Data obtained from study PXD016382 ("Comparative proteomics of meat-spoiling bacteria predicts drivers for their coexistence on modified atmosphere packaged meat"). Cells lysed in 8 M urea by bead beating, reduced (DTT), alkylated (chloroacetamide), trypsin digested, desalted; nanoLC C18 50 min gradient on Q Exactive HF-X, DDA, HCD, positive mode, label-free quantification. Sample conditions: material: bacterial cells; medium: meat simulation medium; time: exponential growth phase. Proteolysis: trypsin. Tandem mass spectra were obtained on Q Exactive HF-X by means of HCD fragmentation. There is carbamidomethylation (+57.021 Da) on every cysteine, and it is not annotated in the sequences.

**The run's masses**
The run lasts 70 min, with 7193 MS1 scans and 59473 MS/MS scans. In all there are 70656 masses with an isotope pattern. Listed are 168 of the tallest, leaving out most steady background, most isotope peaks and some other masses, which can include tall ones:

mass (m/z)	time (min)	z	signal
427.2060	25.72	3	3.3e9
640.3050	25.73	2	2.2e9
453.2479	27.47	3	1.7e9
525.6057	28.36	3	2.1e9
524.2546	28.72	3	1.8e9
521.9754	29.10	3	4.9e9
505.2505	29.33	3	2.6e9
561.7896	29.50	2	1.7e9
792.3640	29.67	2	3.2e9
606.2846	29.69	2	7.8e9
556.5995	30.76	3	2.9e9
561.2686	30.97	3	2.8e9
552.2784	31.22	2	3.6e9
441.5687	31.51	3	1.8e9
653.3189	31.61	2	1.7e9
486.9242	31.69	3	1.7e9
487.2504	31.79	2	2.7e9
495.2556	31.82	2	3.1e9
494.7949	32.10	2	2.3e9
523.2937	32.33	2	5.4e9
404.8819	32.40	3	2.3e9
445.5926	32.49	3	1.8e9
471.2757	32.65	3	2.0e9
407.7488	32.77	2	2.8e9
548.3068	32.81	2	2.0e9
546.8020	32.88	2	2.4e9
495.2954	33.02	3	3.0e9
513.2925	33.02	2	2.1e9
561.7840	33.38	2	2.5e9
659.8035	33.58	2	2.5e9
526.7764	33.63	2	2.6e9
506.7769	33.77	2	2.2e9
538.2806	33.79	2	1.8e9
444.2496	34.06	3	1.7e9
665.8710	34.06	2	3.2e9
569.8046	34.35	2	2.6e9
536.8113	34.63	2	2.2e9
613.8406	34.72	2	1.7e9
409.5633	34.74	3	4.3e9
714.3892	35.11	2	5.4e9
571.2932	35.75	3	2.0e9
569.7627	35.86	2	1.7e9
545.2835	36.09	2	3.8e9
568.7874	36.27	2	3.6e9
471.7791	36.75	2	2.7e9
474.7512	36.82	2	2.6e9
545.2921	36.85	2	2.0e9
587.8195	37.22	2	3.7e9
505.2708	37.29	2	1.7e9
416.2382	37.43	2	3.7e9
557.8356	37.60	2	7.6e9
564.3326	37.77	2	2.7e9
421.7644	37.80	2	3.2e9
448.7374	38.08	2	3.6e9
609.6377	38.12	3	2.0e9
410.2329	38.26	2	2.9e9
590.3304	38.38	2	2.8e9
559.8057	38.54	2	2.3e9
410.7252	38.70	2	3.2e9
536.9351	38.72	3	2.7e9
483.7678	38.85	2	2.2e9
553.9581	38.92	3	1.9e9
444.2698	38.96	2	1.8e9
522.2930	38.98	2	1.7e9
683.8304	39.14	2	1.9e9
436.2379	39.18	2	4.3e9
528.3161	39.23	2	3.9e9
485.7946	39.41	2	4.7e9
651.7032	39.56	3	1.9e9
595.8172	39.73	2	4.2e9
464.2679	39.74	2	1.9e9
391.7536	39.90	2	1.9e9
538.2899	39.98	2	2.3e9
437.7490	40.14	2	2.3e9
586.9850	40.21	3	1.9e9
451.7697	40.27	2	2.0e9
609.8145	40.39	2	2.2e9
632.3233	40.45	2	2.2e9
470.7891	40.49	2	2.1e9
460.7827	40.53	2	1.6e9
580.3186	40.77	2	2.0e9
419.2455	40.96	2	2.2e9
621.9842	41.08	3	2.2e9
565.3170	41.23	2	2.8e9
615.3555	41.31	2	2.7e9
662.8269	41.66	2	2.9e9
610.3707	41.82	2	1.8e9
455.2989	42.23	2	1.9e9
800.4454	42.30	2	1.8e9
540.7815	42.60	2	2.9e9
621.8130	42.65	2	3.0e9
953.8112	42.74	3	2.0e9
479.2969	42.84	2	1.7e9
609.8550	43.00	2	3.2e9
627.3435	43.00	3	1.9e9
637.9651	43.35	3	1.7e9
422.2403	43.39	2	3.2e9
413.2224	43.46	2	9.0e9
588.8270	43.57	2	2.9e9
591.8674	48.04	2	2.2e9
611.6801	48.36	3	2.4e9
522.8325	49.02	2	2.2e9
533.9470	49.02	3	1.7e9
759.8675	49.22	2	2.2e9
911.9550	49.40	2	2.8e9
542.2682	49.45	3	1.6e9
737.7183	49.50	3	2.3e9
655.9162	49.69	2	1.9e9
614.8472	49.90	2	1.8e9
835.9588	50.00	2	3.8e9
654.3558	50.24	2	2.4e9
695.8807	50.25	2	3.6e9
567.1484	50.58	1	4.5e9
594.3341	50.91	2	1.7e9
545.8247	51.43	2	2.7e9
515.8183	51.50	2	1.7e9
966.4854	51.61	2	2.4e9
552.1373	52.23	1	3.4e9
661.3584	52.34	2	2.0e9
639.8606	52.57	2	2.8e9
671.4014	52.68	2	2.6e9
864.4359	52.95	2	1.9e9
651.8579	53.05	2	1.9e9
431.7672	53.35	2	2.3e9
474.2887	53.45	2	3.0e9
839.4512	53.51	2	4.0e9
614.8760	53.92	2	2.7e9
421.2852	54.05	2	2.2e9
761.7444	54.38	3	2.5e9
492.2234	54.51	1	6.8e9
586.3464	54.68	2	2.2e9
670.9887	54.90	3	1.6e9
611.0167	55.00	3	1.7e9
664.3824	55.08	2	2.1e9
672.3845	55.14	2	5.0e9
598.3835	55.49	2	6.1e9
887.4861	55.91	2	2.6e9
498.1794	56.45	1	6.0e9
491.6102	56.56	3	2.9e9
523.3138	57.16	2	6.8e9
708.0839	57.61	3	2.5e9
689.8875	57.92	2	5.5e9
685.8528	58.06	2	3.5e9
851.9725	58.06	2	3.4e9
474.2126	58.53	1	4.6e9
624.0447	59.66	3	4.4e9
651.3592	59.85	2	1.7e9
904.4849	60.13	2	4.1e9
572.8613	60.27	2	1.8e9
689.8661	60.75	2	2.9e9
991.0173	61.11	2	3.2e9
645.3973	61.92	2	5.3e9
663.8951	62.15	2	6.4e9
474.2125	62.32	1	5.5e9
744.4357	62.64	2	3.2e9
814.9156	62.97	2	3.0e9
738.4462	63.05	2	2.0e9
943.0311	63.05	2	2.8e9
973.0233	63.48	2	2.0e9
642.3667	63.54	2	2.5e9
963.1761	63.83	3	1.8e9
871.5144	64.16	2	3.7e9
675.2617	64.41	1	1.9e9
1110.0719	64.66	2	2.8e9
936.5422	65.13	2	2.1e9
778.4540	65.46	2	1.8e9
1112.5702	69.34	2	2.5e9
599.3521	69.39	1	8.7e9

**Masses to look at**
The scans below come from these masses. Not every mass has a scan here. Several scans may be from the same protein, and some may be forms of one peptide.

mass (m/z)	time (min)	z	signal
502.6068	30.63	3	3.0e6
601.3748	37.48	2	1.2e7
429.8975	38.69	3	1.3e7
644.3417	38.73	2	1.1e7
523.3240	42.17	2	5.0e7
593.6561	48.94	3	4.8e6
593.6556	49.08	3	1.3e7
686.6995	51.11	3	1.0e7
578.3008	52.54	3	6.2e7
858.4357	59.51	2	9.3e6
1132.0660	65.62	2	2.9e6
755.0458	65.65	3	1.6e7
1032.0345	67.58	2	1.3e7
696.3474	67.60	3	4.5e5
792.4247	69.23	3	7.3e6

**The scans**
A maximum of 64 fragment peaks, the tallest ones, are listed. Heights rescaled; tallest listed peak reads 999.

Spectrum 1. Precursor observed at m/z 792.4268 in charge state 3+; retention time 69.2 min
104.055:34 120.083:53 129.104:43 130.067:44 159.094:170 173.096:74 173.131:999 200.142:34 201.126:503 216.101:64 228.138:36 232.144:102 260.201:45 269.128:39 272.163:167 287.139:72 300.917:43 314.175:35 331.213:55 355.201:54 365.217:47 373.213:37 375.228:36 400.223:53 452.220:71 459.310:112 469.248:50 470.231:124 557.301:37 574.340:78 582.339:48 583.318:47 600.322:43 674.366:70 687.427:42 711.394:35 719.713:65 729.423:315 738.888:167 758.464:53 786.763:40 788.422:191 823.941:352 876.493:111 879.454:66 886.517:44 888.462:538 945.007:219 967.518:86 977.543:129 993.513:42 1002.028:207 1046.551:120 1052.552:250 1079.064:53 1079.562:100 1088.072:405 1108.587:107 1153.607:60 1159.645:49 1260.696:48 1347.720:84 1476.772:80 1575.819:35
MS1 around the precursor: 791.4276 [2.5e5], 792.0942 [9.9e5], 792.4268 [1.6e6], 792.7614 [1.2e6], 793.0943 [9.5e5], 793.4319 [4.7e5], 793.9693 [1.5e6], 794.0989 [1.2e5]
Putative IDs:
#1 SIATNLEAVESTLCQAIDKVGR	near certain
Protein: Pyridoxal phosphate homeostasis protein (CKN69_12120, A0A7Z8G497)
Assignments: 173.096 (int. AT) | 173.131 (a2) | 200.142 (int. NL-CO) | 201.126 (b2) | 216.101 (int. TN) | 228.138 (int. NL) | 232.144 (y2) | 269.128 (int. ATN-H2O) | 272.163 (b3) | 287.139 (int. ATN) | 314.175 (int. LEA) | 331.213 (y3) | 355.201 (b4-H2O) | 373.213 (b4) | 400.223 (int. IATN) | 459.310 (y4) | 469.248 (b5-H2O) | 470.231 (b5-NH3) | 574.340 (y5) | 583.318 (b6-NH3) | 674.366 (y12²⁺) | 687.427 (y6) | 738.888 (y13²⁺) | 758.464 (y7) | 788.422 (y14²⁺) | 823.941 (y15²⁺) | 879.454 (y16-H2O²⁺) | 886.517 (y8) | 888.462 (y16²⁺) | 945.007 (y17²⁺) | 993.513 (y18-NH3²⁺) | 1002.028 (y18²⁺) | 1046.551 (y9) | 1052.552 (y19²⁺) | 1079.064 (y20-H2O²⁺) | 1079.562 (y20-NH3²⁺) | 1088.072 (y20²⁺) | 1159.645 (y10) | 1260.696 (y11) | 1347.720 (y12) | 1476.772 (y13)

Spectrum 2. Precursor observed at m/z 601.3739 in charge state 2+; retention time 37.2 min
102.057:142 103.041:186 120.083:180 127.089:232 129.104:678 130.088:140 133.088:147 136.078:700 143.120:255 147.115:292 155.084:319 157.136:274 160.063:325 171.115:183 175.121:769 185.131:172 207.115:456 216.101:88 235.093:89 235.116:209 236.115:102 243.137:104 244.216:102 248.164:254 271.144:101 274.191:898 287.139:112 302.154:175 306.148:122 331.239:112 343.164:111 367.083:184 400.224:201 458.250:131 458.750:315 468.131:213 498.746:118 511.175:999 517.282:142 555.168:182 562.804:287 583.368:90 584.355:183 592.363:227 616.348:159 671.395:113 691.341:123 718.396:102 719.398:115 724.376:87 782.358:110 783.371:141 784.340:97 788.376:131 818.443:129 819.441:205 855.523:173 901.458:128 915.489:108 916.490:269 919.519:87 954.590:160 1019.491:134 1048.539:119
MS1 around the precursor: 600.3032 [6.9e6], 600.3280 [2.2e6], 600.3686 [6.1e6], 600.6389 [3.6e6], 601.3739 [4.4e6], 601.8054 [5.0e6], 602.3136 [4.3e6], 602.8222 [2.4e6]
Putative IDs: not identified

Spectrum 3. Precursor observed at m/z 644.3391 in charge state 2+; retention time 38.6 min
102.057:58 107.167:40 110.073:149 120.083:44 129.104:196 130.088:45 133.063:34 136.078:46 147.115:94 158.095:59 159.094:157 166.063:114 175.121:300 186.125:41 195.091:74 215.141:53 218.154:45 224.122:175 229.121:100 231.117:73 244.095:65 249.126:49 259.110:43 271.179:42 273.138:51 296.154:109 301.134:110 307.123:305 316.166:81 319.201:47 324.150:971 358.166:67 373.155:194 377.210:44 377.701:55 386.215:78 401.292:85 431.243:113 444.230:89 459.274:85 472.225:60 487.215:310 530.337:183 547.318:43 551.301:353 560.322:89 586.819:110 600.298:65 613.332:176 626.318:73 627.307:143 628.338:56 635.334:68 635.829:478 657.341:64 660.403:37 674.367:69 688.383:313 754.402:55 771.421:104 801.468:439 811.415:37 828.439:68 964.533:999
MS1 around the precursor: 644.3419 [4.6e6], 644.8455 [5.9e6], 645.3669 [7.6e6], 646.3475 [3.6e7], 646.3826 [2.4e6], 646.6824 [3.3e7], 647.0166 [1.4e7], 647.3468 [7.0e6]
Putative IDs:
#1 WHYIGNLQTR	very likely
Protein: Pyridoxal phosphate homeostasis protein (CKN69_12120, A0A7Z8G497)
Assignments: 110.073 (H immonium) | 136.078 (Y immonium) | 158.095 (y1-NH3) | 159.094 (W immonium) | 175.121 (y1) | 273.138 (int. HY-CO) | 296.154 (a2) | 301.134 (int. HY) | 324.150 (b2) | 487.215 (b3) | 551.301 (y9²⁺) | 600.298 (b4) | 635.334 (precursor-H2O²⁺) | 635.829 (precursor-NH3²⁺) | 688.383 (y6) | 801.468 (y7) | 964.533 (y8)

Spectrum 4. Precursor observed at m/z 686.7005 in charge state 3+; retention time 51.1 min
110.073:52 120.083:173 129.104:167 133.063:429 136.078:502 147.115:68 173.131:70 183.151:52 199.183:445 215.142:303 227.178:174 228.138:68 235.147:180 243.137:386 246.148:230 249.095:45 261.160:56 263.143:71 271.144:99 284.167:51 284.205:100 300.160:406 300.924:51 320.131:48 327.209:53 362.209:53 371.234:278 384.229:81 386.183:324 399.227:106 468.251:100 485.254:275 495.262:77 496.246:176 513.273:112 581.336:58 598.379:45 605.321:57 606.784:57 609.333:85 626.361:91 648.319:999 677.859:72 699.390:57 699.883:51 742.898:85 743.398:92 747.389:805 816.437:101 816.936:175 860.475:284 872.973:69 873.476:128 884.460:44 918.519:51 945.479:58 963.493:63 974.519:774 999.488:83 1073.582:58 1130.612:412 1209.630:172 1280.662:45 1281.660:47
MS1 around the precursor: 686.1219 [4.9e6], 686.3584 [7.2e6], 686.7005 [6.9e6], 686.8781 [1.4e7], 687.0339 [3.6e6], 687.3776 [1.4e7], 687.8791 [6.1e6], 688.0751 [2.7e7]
Putative IDs:
#1 IIGLM(+15.99)TMAPIDADEATIHK with an M+2 precursor	toss-up
#2 IIGLMTM(+15.99)APIDADEATIHK with an M+2 precursor	long shot
Protein: Pyridoxal phosphate homeostasis protein (CKN69_12120, A0A7Z8G497)
Assignments for the first candidate: 110.073 (H immonium) | 129.104 (y1-H2O) | 147.115 (y1) | 199.183 (a2) | 227.178 (b2) | 284.205 (b3) | 605.321 (y11²⁺) | 884.460 (y8) | 963.493 (y18-NH3²⁺) | 999.488 (y9) | 1209.630 (y11) | 1280.662 (y12) | 1281.660 (y12 M+1)

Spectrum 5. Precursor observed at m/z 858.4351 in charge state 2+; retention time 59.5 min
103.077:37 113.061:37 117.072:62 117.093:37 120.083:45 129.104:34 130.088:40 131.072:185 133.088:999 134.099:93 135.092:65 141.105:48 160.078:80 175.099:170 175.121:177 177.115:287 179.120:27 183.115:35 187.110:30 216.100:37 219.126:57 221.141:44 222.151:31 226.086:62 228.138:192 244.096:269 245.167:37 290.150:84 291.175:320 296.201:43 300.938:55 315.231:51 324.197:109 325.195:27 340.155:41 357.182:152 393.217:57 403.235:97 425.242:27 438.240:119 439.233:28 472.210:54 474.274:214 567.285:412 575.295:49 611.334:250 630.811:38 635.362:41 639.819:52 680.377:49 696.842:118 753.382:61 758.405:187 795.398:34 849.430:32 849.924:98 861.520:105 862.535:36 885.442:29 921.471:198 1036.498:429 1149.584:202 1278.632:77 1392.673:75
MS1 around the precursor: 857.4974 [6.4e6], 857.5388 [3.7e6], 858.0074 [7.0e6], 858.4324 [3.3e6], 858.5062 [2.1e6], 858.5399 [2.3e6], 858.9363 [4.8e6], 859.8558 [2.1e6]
Putative IDs:
#1 (-17.03)-QVINEIDYFHALDR	near certain
Protein: Pyridoxal phosphate homeostasis protein (CKN69_12120, A0A7Z8G497)
Assignments: 120.083 (F immonium) | 175.121 (y1) | 183.115 (a2) | 216.100 (int. NE-CO) | 226.086 (int. NE-H2O) | 228.138 (int. IN) | 244.096 (int. NE) | 290.150 (y2) | 296.201 (a3) | 324.197 (b3) | 357.182 (int. INE) | 403.235 (y3) | 438.240 (b4) | 472.210 (int. NEID) | 474.274 (y4) | 567.285 (b5) | 575.295 (y9²⁺) | 611.334 (y5) | 630.811 (y10-H2O²⁺) | 639.819 (y10²⁺) | 680.377 (b6) | 696.842 (y11²⁺) | 753.382 (y12²⁺) | 758.405 (y6) | 795.398 (b7) | 849.430 (precursor-H2O²⁺) | 849.924 (precursor-NH3²⁺) | 921.471 (y7) | 1036.498 (y8) | 1149.584 (y9) | 1278.632 (y10) | 1392.673 (y11)

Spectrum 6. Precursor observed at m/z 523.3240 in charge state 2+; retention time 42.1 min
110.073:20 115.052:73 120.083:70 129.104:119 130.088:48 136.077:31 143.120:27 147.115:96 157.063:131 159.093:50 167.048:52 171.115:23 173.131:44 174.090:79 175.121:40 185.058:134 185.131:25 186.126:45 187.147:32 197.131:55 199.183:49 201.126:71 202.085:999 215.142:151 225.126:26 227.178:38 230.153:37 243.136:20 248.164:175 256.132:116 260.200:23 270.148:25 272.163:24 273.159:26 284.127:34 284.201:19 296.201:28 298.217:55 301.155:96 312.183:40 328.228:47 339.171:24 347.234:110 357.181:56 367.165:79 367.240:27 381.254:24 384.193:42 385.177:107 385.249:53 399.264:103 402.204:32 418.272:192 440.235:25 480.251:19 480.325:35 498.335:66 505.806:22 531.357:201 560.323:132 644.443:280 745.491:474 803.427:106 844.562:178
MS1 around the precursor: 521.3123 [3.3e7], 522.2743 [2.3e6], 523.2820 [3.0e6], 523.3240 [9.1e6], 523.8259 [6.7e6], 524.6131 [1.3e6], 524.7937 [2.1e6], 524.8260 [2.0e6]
Putative IDs:
#1 SNVTLIAVTK	near certain
Protein: Pyridoxal phosphate homeostasis protein (CKN69_12120, A0A7Z8G497)
Assignments: 129.104 (y1-H2O) | 130.088 (y1-NH3) | 143.120 (int. AV-CO) | 147.115 (y1) | 171.115 (int. AV) | 173.131 (int. VT-CO) | 174.090 (a2) | 185.058 (b2-NH3) | 185.131 (int. IA) | 187.147 (int. TL-CO) | 197.131 (int. TL-H2O) | 199.183 (int. LI-CO) | 201.126 (int. VT) | 202.085 (b2) | 215.142 (int. TL) | 227.178 (int. LI) | 230.153 (y2-H2O) | 248.164 (y2) | 272.163 (int. AVT) | 273.159 (a3) | 284.127 (b3-NH3) | 284.201 (int. IAV) | 298.217 (int. LIA) | 301.155 (b3) | 328.228 (int. TLI) | 347.234 (y3) | 384.193 (b4-H2O) | 385.177 (b4-NH3) | 385.249 (int. IAVT) | 399.264 (int. TLIA) | 402.204 (b4) | 418.272 (y4) | 531.357 (y5) | 644.443 (y6) | 745.491 (y7) | 844.562 (y8)

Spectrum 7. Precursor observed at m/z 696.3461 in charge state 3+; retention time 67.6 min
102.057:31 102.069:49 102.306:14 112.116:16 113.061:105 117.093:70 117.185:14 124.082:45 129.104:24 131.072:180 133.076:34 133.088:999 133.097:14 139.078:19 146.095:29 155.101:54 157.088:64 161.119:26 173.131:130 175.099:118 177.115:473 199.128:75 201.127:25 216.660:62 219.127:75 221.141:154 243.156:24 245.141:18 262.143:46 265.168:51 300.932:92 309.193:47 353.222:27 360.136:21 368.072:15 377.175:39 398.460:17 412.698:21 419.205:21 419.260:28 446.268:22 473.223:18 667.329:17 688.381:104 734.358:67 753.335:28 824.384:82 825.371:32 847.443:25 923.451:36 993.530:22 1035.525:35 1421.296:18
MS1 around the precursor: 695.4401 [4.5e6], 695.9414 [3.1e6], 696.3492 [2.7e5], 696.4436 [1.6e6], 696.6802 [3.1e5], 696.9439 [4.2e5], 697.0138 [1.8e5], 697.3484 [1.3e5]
Putative IDs:
#1 SIATNLEAVESTLCQAIDK with an aluminium ion in place of three protons (+23.958 Da); the site is not settled	toss-up
Protein: Pyridoxal phosphate homeostasis protein (CKN69_12120, A0A7Z8G497), if the peptide is right
Assignments: 102.057 (E immonium) | 129.104 (y1-H2O) | 173.131 (a2) | 201.127 (b2) | 262.143 (y2) | 446.268 (y4) | 667.329 (y18³⁺) | 734.358 (y6) | 753.335 (b7) | 824.384 (b8) | 847.443 (y7) | 923.451 (b9) | 1035.525 (y9)

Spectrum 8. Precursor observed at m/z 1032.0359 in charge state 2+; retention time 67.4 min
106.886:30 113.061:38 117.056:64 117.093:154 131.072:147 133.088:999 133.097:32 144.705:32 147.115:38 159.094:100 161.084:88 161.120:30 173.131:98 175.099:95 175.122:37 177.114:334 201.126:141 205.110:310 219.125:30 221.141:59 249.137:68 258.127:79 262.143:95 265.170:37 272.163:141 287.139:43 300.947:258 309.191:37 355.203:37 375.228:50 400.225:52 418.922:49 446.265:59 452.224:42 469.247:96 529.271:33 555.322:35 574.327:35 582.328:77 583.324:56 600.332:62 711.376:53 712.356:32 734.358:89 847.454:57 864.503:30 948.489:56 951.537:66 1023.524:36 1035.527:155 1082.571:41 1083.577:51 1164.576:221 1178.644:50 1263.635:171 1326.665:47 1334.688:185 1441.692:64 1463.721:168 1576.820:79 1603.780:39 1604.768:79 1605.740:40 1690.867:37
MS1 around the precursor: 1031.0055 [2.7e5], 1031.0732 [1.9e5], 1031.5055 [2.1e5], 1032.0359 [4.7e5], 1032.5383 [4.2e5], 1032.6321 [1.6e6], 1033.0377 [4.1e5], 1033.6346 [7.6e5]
Against scan 1, this peptide measures about 312.20 Da lighter. The peaks in common include scan 1's b2 and b3. Shifted by that mass: that scan's y5 to 262.143 (y2 here), y6 to 375.228 (y3 here), y7 to 446.265 (y4 here), y8 to 574.327 (y5 here), y9 to 734.358 (y6 here).
Putative IDs:
#1 SIATNLEAVESTLCQAIDK	near certain
Protein: Pyridoxal phosphate homeostasis protein (CKN69_12120, A0A7Z8G497)
Assignments: 147.115 (y1) | 173.131 (a2) | 201.126 (b2) | 262.143 (y2) | 272.163 (b3) | 287.139 (int. ATN) | 355.203 (b4-H2O) | 375.228 (y3) | 400.225 (int. IATN) | 446.265 (y4) | 469.247 (b5-H2O) | 574.327 (y5) | 582.328 (b6-H2O) | 583.324 (b6-NH3) | 600.332 (b6) | 711.376 (b7-H2O) | 712.356 (b7-NH3) | 734.358 (y6) | 847.454 (y7) | 948.489 (y8) | 1023.524 (precursor-NH3²⁺) | 1035.527 (y9) | 1164.576 (y10) | 1263.635 (y11) | 1334.688 (y12) | 1463.721 (y13) | 1576.820 (y14) | 1690.867 (y15)

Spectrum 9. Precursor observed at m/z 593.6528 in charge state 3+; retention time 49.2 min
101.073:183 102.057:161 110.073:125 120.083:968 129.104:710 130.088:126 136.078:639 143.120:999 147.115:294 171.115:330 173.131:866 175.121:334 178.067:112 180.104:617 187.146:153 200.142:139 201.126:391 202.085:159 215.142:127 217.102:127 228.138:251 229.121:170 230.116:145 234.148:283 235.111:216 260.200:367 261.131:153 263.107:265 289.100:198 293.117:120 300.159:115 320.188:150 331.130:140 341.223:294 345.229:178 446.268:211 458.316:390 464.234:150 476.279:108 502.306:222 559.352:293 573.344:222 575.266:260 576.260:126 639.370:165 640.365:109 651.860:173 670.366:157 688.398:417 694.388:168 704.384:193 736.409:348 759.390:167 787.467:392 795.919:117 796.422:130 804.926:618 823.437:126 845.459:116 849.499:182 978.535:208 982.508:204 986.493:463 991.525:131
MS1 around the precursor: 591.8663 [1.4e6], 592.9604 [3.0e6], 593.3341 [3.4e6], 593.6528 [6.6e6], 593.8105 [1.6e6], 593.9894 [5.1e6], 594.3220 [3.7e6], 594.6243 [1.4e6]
Putative IDs:
#1 AVSNEATKEIYDLGIR	very likely
Protein: Pyridoxal phosphate homeostasis protein (CKN69_12120, A0A7Z8G497)
Assignments: 102.057 (E immonium) | 136.078 (Y immonium) | 143.120 (a2) | 171.115 (b2) | 175.121 (y1) | 331.130 (int. SNE) | 345.229 (y3) | 458.316 (y4) | 573.344 (y5) | 704.384 (y12²⁺) | 736.409 (y6) | 795.919 (y14-H2O²⁺) | 796.422 (y14-NH3²⁺) | 804.926 (y14²⁺) | 845.459 (y15-H2O²⁺) | 849.499 (y7) | 978.535 (y8)
Probable co-eluting peptide: IDKLYETQVELADLK (3+), giving 147.115 (y1) | 229.121 (b2) | 260.200 (y2) | 446.268 (y4) | 559.352 (y5) | 688.398 (y6) | 787.467 (y7) | 991.525 (b8)

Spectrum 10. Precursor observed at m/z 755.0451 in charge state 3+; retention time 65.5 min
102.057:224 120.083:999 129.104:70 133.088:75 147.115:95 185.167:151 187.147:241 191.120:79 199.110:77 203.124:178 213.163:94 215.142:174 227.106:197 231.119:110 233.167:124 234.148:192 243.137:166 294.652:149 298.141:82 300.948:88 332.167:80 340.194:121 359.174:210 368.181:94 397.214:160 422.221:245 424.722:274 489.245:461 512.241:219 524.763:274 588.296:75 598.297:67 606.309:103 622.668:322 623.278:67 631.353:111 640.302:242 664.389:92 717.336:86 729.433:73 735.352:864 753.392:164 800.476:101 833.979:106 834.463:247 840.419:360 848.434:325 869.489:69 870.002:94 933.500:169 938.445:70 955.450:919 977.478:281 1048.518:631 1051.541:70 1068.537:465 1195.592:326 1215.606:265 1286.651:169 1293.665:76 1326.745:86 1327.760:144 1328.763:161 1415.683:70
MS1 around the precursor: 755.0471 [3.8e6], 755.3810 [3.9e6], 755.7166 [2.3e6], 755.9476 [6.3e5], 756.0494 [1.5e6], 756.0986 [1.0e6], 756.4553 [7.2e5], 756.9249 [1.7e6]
Putative IDs:
#1 HGINPSEIEAFIDSLQDYSK	near certain
Protein: Pyridoxal phosphate homeostasis protein (CKN69_12120, A0A7Z8G497)
Assignments: 102.057 (E immonium) | 120.083 (F immonium) | 129.104 (y1-H2O) | 147.115 (y1) | 199.110 (y3²⁺) | 215.142 (int. EI-CO) | 234.148 (y2) | 243.137 (int. EI) | 294.652 (b6-H2O²⁺) | 359.174 (b7-H2O²⁺) | 368.181 (b7²⁺) | 397.214 (y3) | 422.221 (b4) | 424.722 (b8²⁺) | 489.245 (b9²⁺) | 512.241 (y4) | 524.763 (b10²⁺) | 588.296 (b6-H2O) | 598.297 (b11²⁺) | 606.309 (b6) | 623.278 (y5-NH3) | 640.302 (y5) | 717.336 (b7-H2O) | 735.352 (b7) | 753.392 (y6) | 840.419 (y7) | 848.434 (b8) | 955.450 (y8) | 977.478 (b9) | 1048.518 (b10) | 1068.537 (y9) | 1195.592 (b11) | 1215.606 (y10) | 1286.651 (y11) | 1415.683 (y12)

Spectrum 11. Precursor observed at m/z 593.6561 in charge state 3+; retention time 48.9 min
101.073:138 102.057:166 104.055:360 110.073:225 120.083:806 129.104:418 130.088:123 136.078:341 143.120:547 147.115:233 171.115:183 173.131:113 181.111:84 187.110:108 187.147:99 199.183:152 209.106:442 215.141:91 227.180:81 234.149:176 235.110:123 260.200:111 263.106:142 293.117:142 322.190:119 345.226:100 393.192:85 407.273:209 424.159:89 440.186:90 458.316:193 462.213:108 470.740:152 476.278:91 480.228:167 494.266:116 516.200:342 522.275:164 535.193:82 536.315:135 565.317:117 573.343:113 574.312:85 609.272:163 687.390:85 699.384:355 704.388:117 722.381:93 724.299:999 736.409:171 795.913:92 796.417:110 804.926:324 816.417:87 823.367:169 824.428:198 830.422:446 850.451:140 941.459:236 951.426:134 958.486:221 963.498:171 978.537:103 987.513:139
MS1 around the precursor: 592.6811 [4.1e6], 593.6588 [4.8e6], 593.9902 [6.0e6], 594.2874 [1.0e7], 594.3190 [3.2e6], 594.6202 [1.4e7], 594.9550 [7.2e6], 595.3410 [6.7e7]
The same precursor as scan 9 and at about the same time. The peaks in common include that scan's b2, y3, y4, y5, y6, y8, y12²⁺ and y14²⁺.
Putative IDs:
#1 AVSNEATKEIYDLGIR	very likely
Protein: Pyridoxal phosphate homeostasis protein (CKN69_12120, A0A7Z8G497)
Assignments: 102.057 (E immonium) | 136.078 (Y immonium) | 143.120 (a2) | 171.115 (b2) | 345.226 (y3) | 458.316 (y4) | 522.275 (b10²⁺) | 573.343 (y5) | 704.388 (y12²⁺) | 736.409 (y6) | 795.913 (y14-H2O²⁺) | 796.417 (y14-NH3²⁺) | 804.926 (y14²⁺) | 978.537 (y8)
Probable co-eluting peptide: HAPSSEDVQMYEFLK (3+), giving 147.115 (y1) | 209.106 (b2) | 260.200 (y2) | 393.192 (b4) | 407.273 (y3) | 480.228 (b5) | 536.315 (y4) | 609.272 (b6) | 699.384 (y5) | 724.299 (b7) | 823.367 (b8) | 830.422 (y6) | 951.426 (b9) | 958.486 (y7)

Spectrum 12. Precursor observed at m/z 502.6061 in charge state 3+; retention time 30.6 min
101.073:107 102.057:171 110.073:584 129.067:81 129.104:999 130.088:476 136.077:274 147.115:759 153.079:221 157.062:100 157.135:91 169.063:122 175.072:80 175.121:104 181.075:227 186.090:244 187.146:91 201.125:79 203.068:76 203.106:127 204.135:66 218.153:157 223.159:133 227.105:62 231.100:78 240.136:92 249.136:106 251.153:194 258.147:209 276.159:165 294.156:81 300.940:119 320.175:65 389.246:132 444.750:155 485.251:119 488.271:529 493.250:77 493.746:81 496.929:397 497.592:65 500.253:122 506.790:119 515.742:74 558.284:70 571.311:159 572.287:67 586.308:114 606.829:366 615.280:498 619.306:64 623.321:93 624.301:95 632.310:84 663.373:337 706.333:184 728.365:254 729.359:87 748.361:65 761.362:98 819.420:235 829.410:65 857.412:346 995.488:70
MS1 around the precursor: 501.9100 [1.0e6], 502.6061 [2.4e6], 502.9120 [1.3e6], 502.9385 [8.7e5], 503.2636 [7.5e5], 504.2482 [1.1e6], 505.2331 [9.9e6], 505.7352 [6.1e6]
Putative IDs:
#1 (+43.01)-HLAENRPEGLQAK	very likely
Protein: Pyridoxal phosphate homeostasis protein (CKN69_12120, A0A7Z8G497)
Assignments: 101.073 (Q immonium) | 102.057 (E immonium) | 110.073 (H immonium) | 129.104 (y1-H2O) | 130.088 (y1-NH3) | 147.115 (y1) | 153.079 (a1) | 181.075 (b1) | 201.125 (y2-NH3) | 218.153 (y2) | 294.156 (b2) | 496.929 (precursor-NH3³⁺) | 506.790 (y9²⁺) | 515.742 (b9-NH3²⁺) | 571.311 (y10²⁺) | 572.287 (b10-NH3²⁺) | 606.829 (y11²⁺) | 663.373 (y12²⁺)

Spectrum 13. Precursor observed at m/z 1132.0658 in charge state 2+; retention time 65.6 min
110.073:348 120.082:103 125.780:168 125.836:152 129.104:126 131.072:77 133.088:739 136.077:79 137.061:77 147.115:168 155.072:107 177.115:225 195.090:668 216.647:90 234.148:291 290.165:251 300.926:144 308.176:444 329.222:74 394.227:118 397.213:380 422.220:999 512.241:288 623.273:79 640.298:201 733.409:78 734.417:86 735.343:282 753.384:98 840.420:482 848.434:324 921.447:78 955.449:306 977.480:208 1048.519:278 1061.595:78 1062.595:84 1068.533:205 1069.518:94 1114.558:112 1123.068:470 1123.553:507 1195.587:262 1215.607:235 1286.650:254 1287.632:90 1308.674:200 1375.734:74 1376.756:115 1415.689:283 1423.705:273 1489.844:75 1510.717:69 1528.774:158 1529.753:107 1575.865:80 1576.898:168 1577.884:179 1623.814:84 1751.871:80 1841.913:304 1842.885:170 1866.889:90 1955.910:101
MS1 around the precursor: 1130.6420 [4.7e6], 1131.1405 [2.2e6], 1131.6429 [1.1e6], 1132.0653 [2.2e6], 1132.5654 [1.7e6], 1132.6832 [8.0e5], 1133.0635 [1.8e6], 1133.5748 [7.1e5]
The same neutral mass as scan 10, at another charge and at about the same time. The peaks in common include that scan's y5, y6, y7, y8, y9, y10, y11 and y12.
Putative IDs:
#1 HGINPSEIEAFIDSLQDYSK	near certain
Protein: Pyridoxal phosphate homeostasis protein (CKN69_12120, A0A7Z8G497)
Assignments: 110.073 (H immonium) | 120.082 (F immonium) | 129.104 (y1-H2O) | 136.077 (Y immonium) | 147.115 (y1) | 195.090 (b2) | 234.148 (y2) | 290.165 (b3-H2O) | 308.176 (b3) | 394.227 (a4) | 397.213 (y3) | 422.220 (b4) | 512.241 (y4) | 623.273 (y5-NH3) | 640.298 (y5) | 735.343 (b7) | 753.384 (y6) | 840.420 (y7) | 848.434 (b8) | 921.447 (y16²⁺) | 955.449 (y8) | 977.480 (b9) | 1048.519 (b10) | 1068.533 (y9) | 1123.068 (precursor-H2O²⁺) | 1123.553 (precursor-NH3²⁺) | 1195.587 (b11) | 1215.607 (y10) | 1286.650 (y11) | 1308.674 (b12) | 1415.689 (y12) | 1423.705 (b13) | 1510.717 (b14) | 1528.774 (y13) | 1623.814 (b15) | 1751.871 (b16) | 1841.913 (y16) | 1866.889 (b17)

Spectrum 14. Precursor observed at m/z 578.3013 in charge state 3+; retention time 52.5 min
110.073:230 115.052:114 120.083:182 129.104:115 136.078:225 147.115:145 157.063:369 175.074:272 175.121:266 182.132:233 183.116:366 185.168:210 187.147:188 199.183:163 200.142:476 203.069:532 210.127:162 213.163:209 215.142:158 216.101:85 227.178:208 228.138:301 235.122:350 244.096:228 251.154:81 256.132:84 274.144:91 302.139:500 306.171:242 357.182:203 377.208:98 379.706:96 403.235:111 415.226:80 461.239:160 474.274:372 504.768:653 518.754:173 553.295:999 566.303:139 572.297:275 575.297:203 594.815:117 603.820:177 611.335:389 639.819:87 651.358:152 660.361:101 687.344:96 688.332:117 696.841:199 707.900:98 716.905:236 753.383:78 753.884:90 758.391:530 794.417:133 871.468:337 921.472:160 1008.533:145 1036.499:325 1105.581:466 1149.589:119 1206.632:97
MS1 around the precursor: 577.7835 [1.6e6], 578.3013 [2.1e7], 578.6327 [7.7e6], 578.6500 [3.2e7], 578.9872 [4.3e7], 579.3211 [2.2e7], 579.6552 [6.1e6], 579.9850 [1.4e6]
Relative to scan 5, this peptide measures about 17.03 Da heavier. Shared peaks include scan 5's y5, y7, y8, y9, y9²⁺, y10²⁺, y11²⁺ and y12²⁺.
Putative IDs:
#1 QVINEIDYFHALDR	near certain
Protein: Pyridoxal phosphate homeostasis protein (CKN69_12120, A0A7Z8G497)
Assignments: 110.073 (H immonium) | 120.083 (F immonium) | 136.078 (Y immonium) | 175.121 (y1) | 200.142 (a2) | 210.127 (b2-H2O) | 228.138 (b2) | 306.171 (y5²⁺) | 357.182 (int. INE) | 379.706 (y6²⁺) | 403.235 (y3) | 461.239 (y7²⁺) | 474.274 (y4) | 518.754 (y8²⁺) | 566.303 (b5-H2O) | 572.297 (precursor-H2O³⁺) | 575.297 (y9²⁺) | 611.335 (y5) | 639.819 (y10²⁺) | 688.332 (y11-NH3²⁺) | 696.841 (y11²⁺) | 753.383 (y12²⁺) | 753.884 (y12²⁺ M+1) | 794.417 (b7-H2O) | 921.472 (y7) | 1036.499 (y8) | 1149.589 (y9)
Probable co-eluting peptide: SDVLLTPHIAFYTEK (3+), giving 147.115 (y1) | 203.069 (b2) | 302.139 (b3) | 377.208 (y3) | 415.226 (b4) | 687.344 (y5) | 871.468 (y7) | 1008.533 (y8) | 1105.581 (y9) | 1206.632 (y10)

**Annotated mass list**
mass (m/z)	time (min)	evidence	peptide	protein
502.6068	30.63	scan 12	(+43.01)-HLAENRPEGLQAK	Pyridoxal phosphate homeostasis protein (A0A7Z8G497)
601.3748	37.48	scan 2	not assigned	-
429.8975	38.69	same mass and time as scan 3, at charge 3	WHYIGNLQTR	Pyridoxal phosphate homeostasis protein (A0A7Z8G497)
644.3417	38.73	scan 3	WHYIGNLQTR	Pyridoxal phosphate homeostasis protein (A0A7Z8G497)
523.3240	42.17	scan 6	SNVTLIAVTK	Pyridoxal phosphate homeostasis protein (A0A7Z8G497)
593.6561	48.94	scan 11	AVSNEATKEIYDLGIR	Pyridoxal phosphate homeostasis protein (A0A7Z8G497)
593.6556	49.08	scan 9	AVSNEATKEIYDLGIR	Pyridoxal phosphate homeostasis protein (A0A7Z8G497)
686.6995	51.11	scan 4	IIGLM(+15.99)TMAPIDADEATIHK with an M+2 precursor (site uncertain)	Pyridoxal phosphate homeostasis protein (A0A7Z8G497)
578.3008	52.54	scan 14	QVINEIDYFHALDR	Pyridoxal phosphate homeostasis protein (A0A7Z8G497)
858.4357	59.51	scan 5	(-17.03)-QVINEIDYFHALDR	Pyridoxal phosphate homeostasis protein (A0A7Z8G497)
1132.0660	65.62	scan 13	HGINPSEIEAFIDSLQDYSK	Pyridoxal phosphate homeostasis protein (A0A7Z8G497)
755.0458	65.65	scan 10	HGINPSEIEAFIDSLQDYSK	Pyridoxal phosphate homeostasis protein (A0A7Z8G497)
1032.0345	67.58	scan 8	SIATNLEAVESTLCQAIDK	Pyridoxal phosphate homeostasis protein (A0A7Z8G497)
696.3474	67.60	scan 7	SIATNLEAVESTLCQAIDK, carrying an aluminium ion in place of three protons (+23.958 Da) at an undetermined site (only a guess)	Pyridoxal phosphate homeostasis protein (A0A7Z8G497), if the peptide is right
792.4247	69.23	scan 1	SIATNLEAVESTLCQAIDKVGR	Pyridoxal phosphate homeostasis protein (A0A7Z8G497)

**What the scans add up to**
- Scans 1, 3, 4, 5, 6, 8, 9, 10, 11, 12, 13 and 14: 9 peptides of Pyridoxal phosphate homeostasis protein (CKN69_12120, A0A7Z8G497). These scans cover residues 2-23, 26-64, 75-84, 88-101, 131-150 and 153-171 of its 224 residues. Scan 7 may belong here too.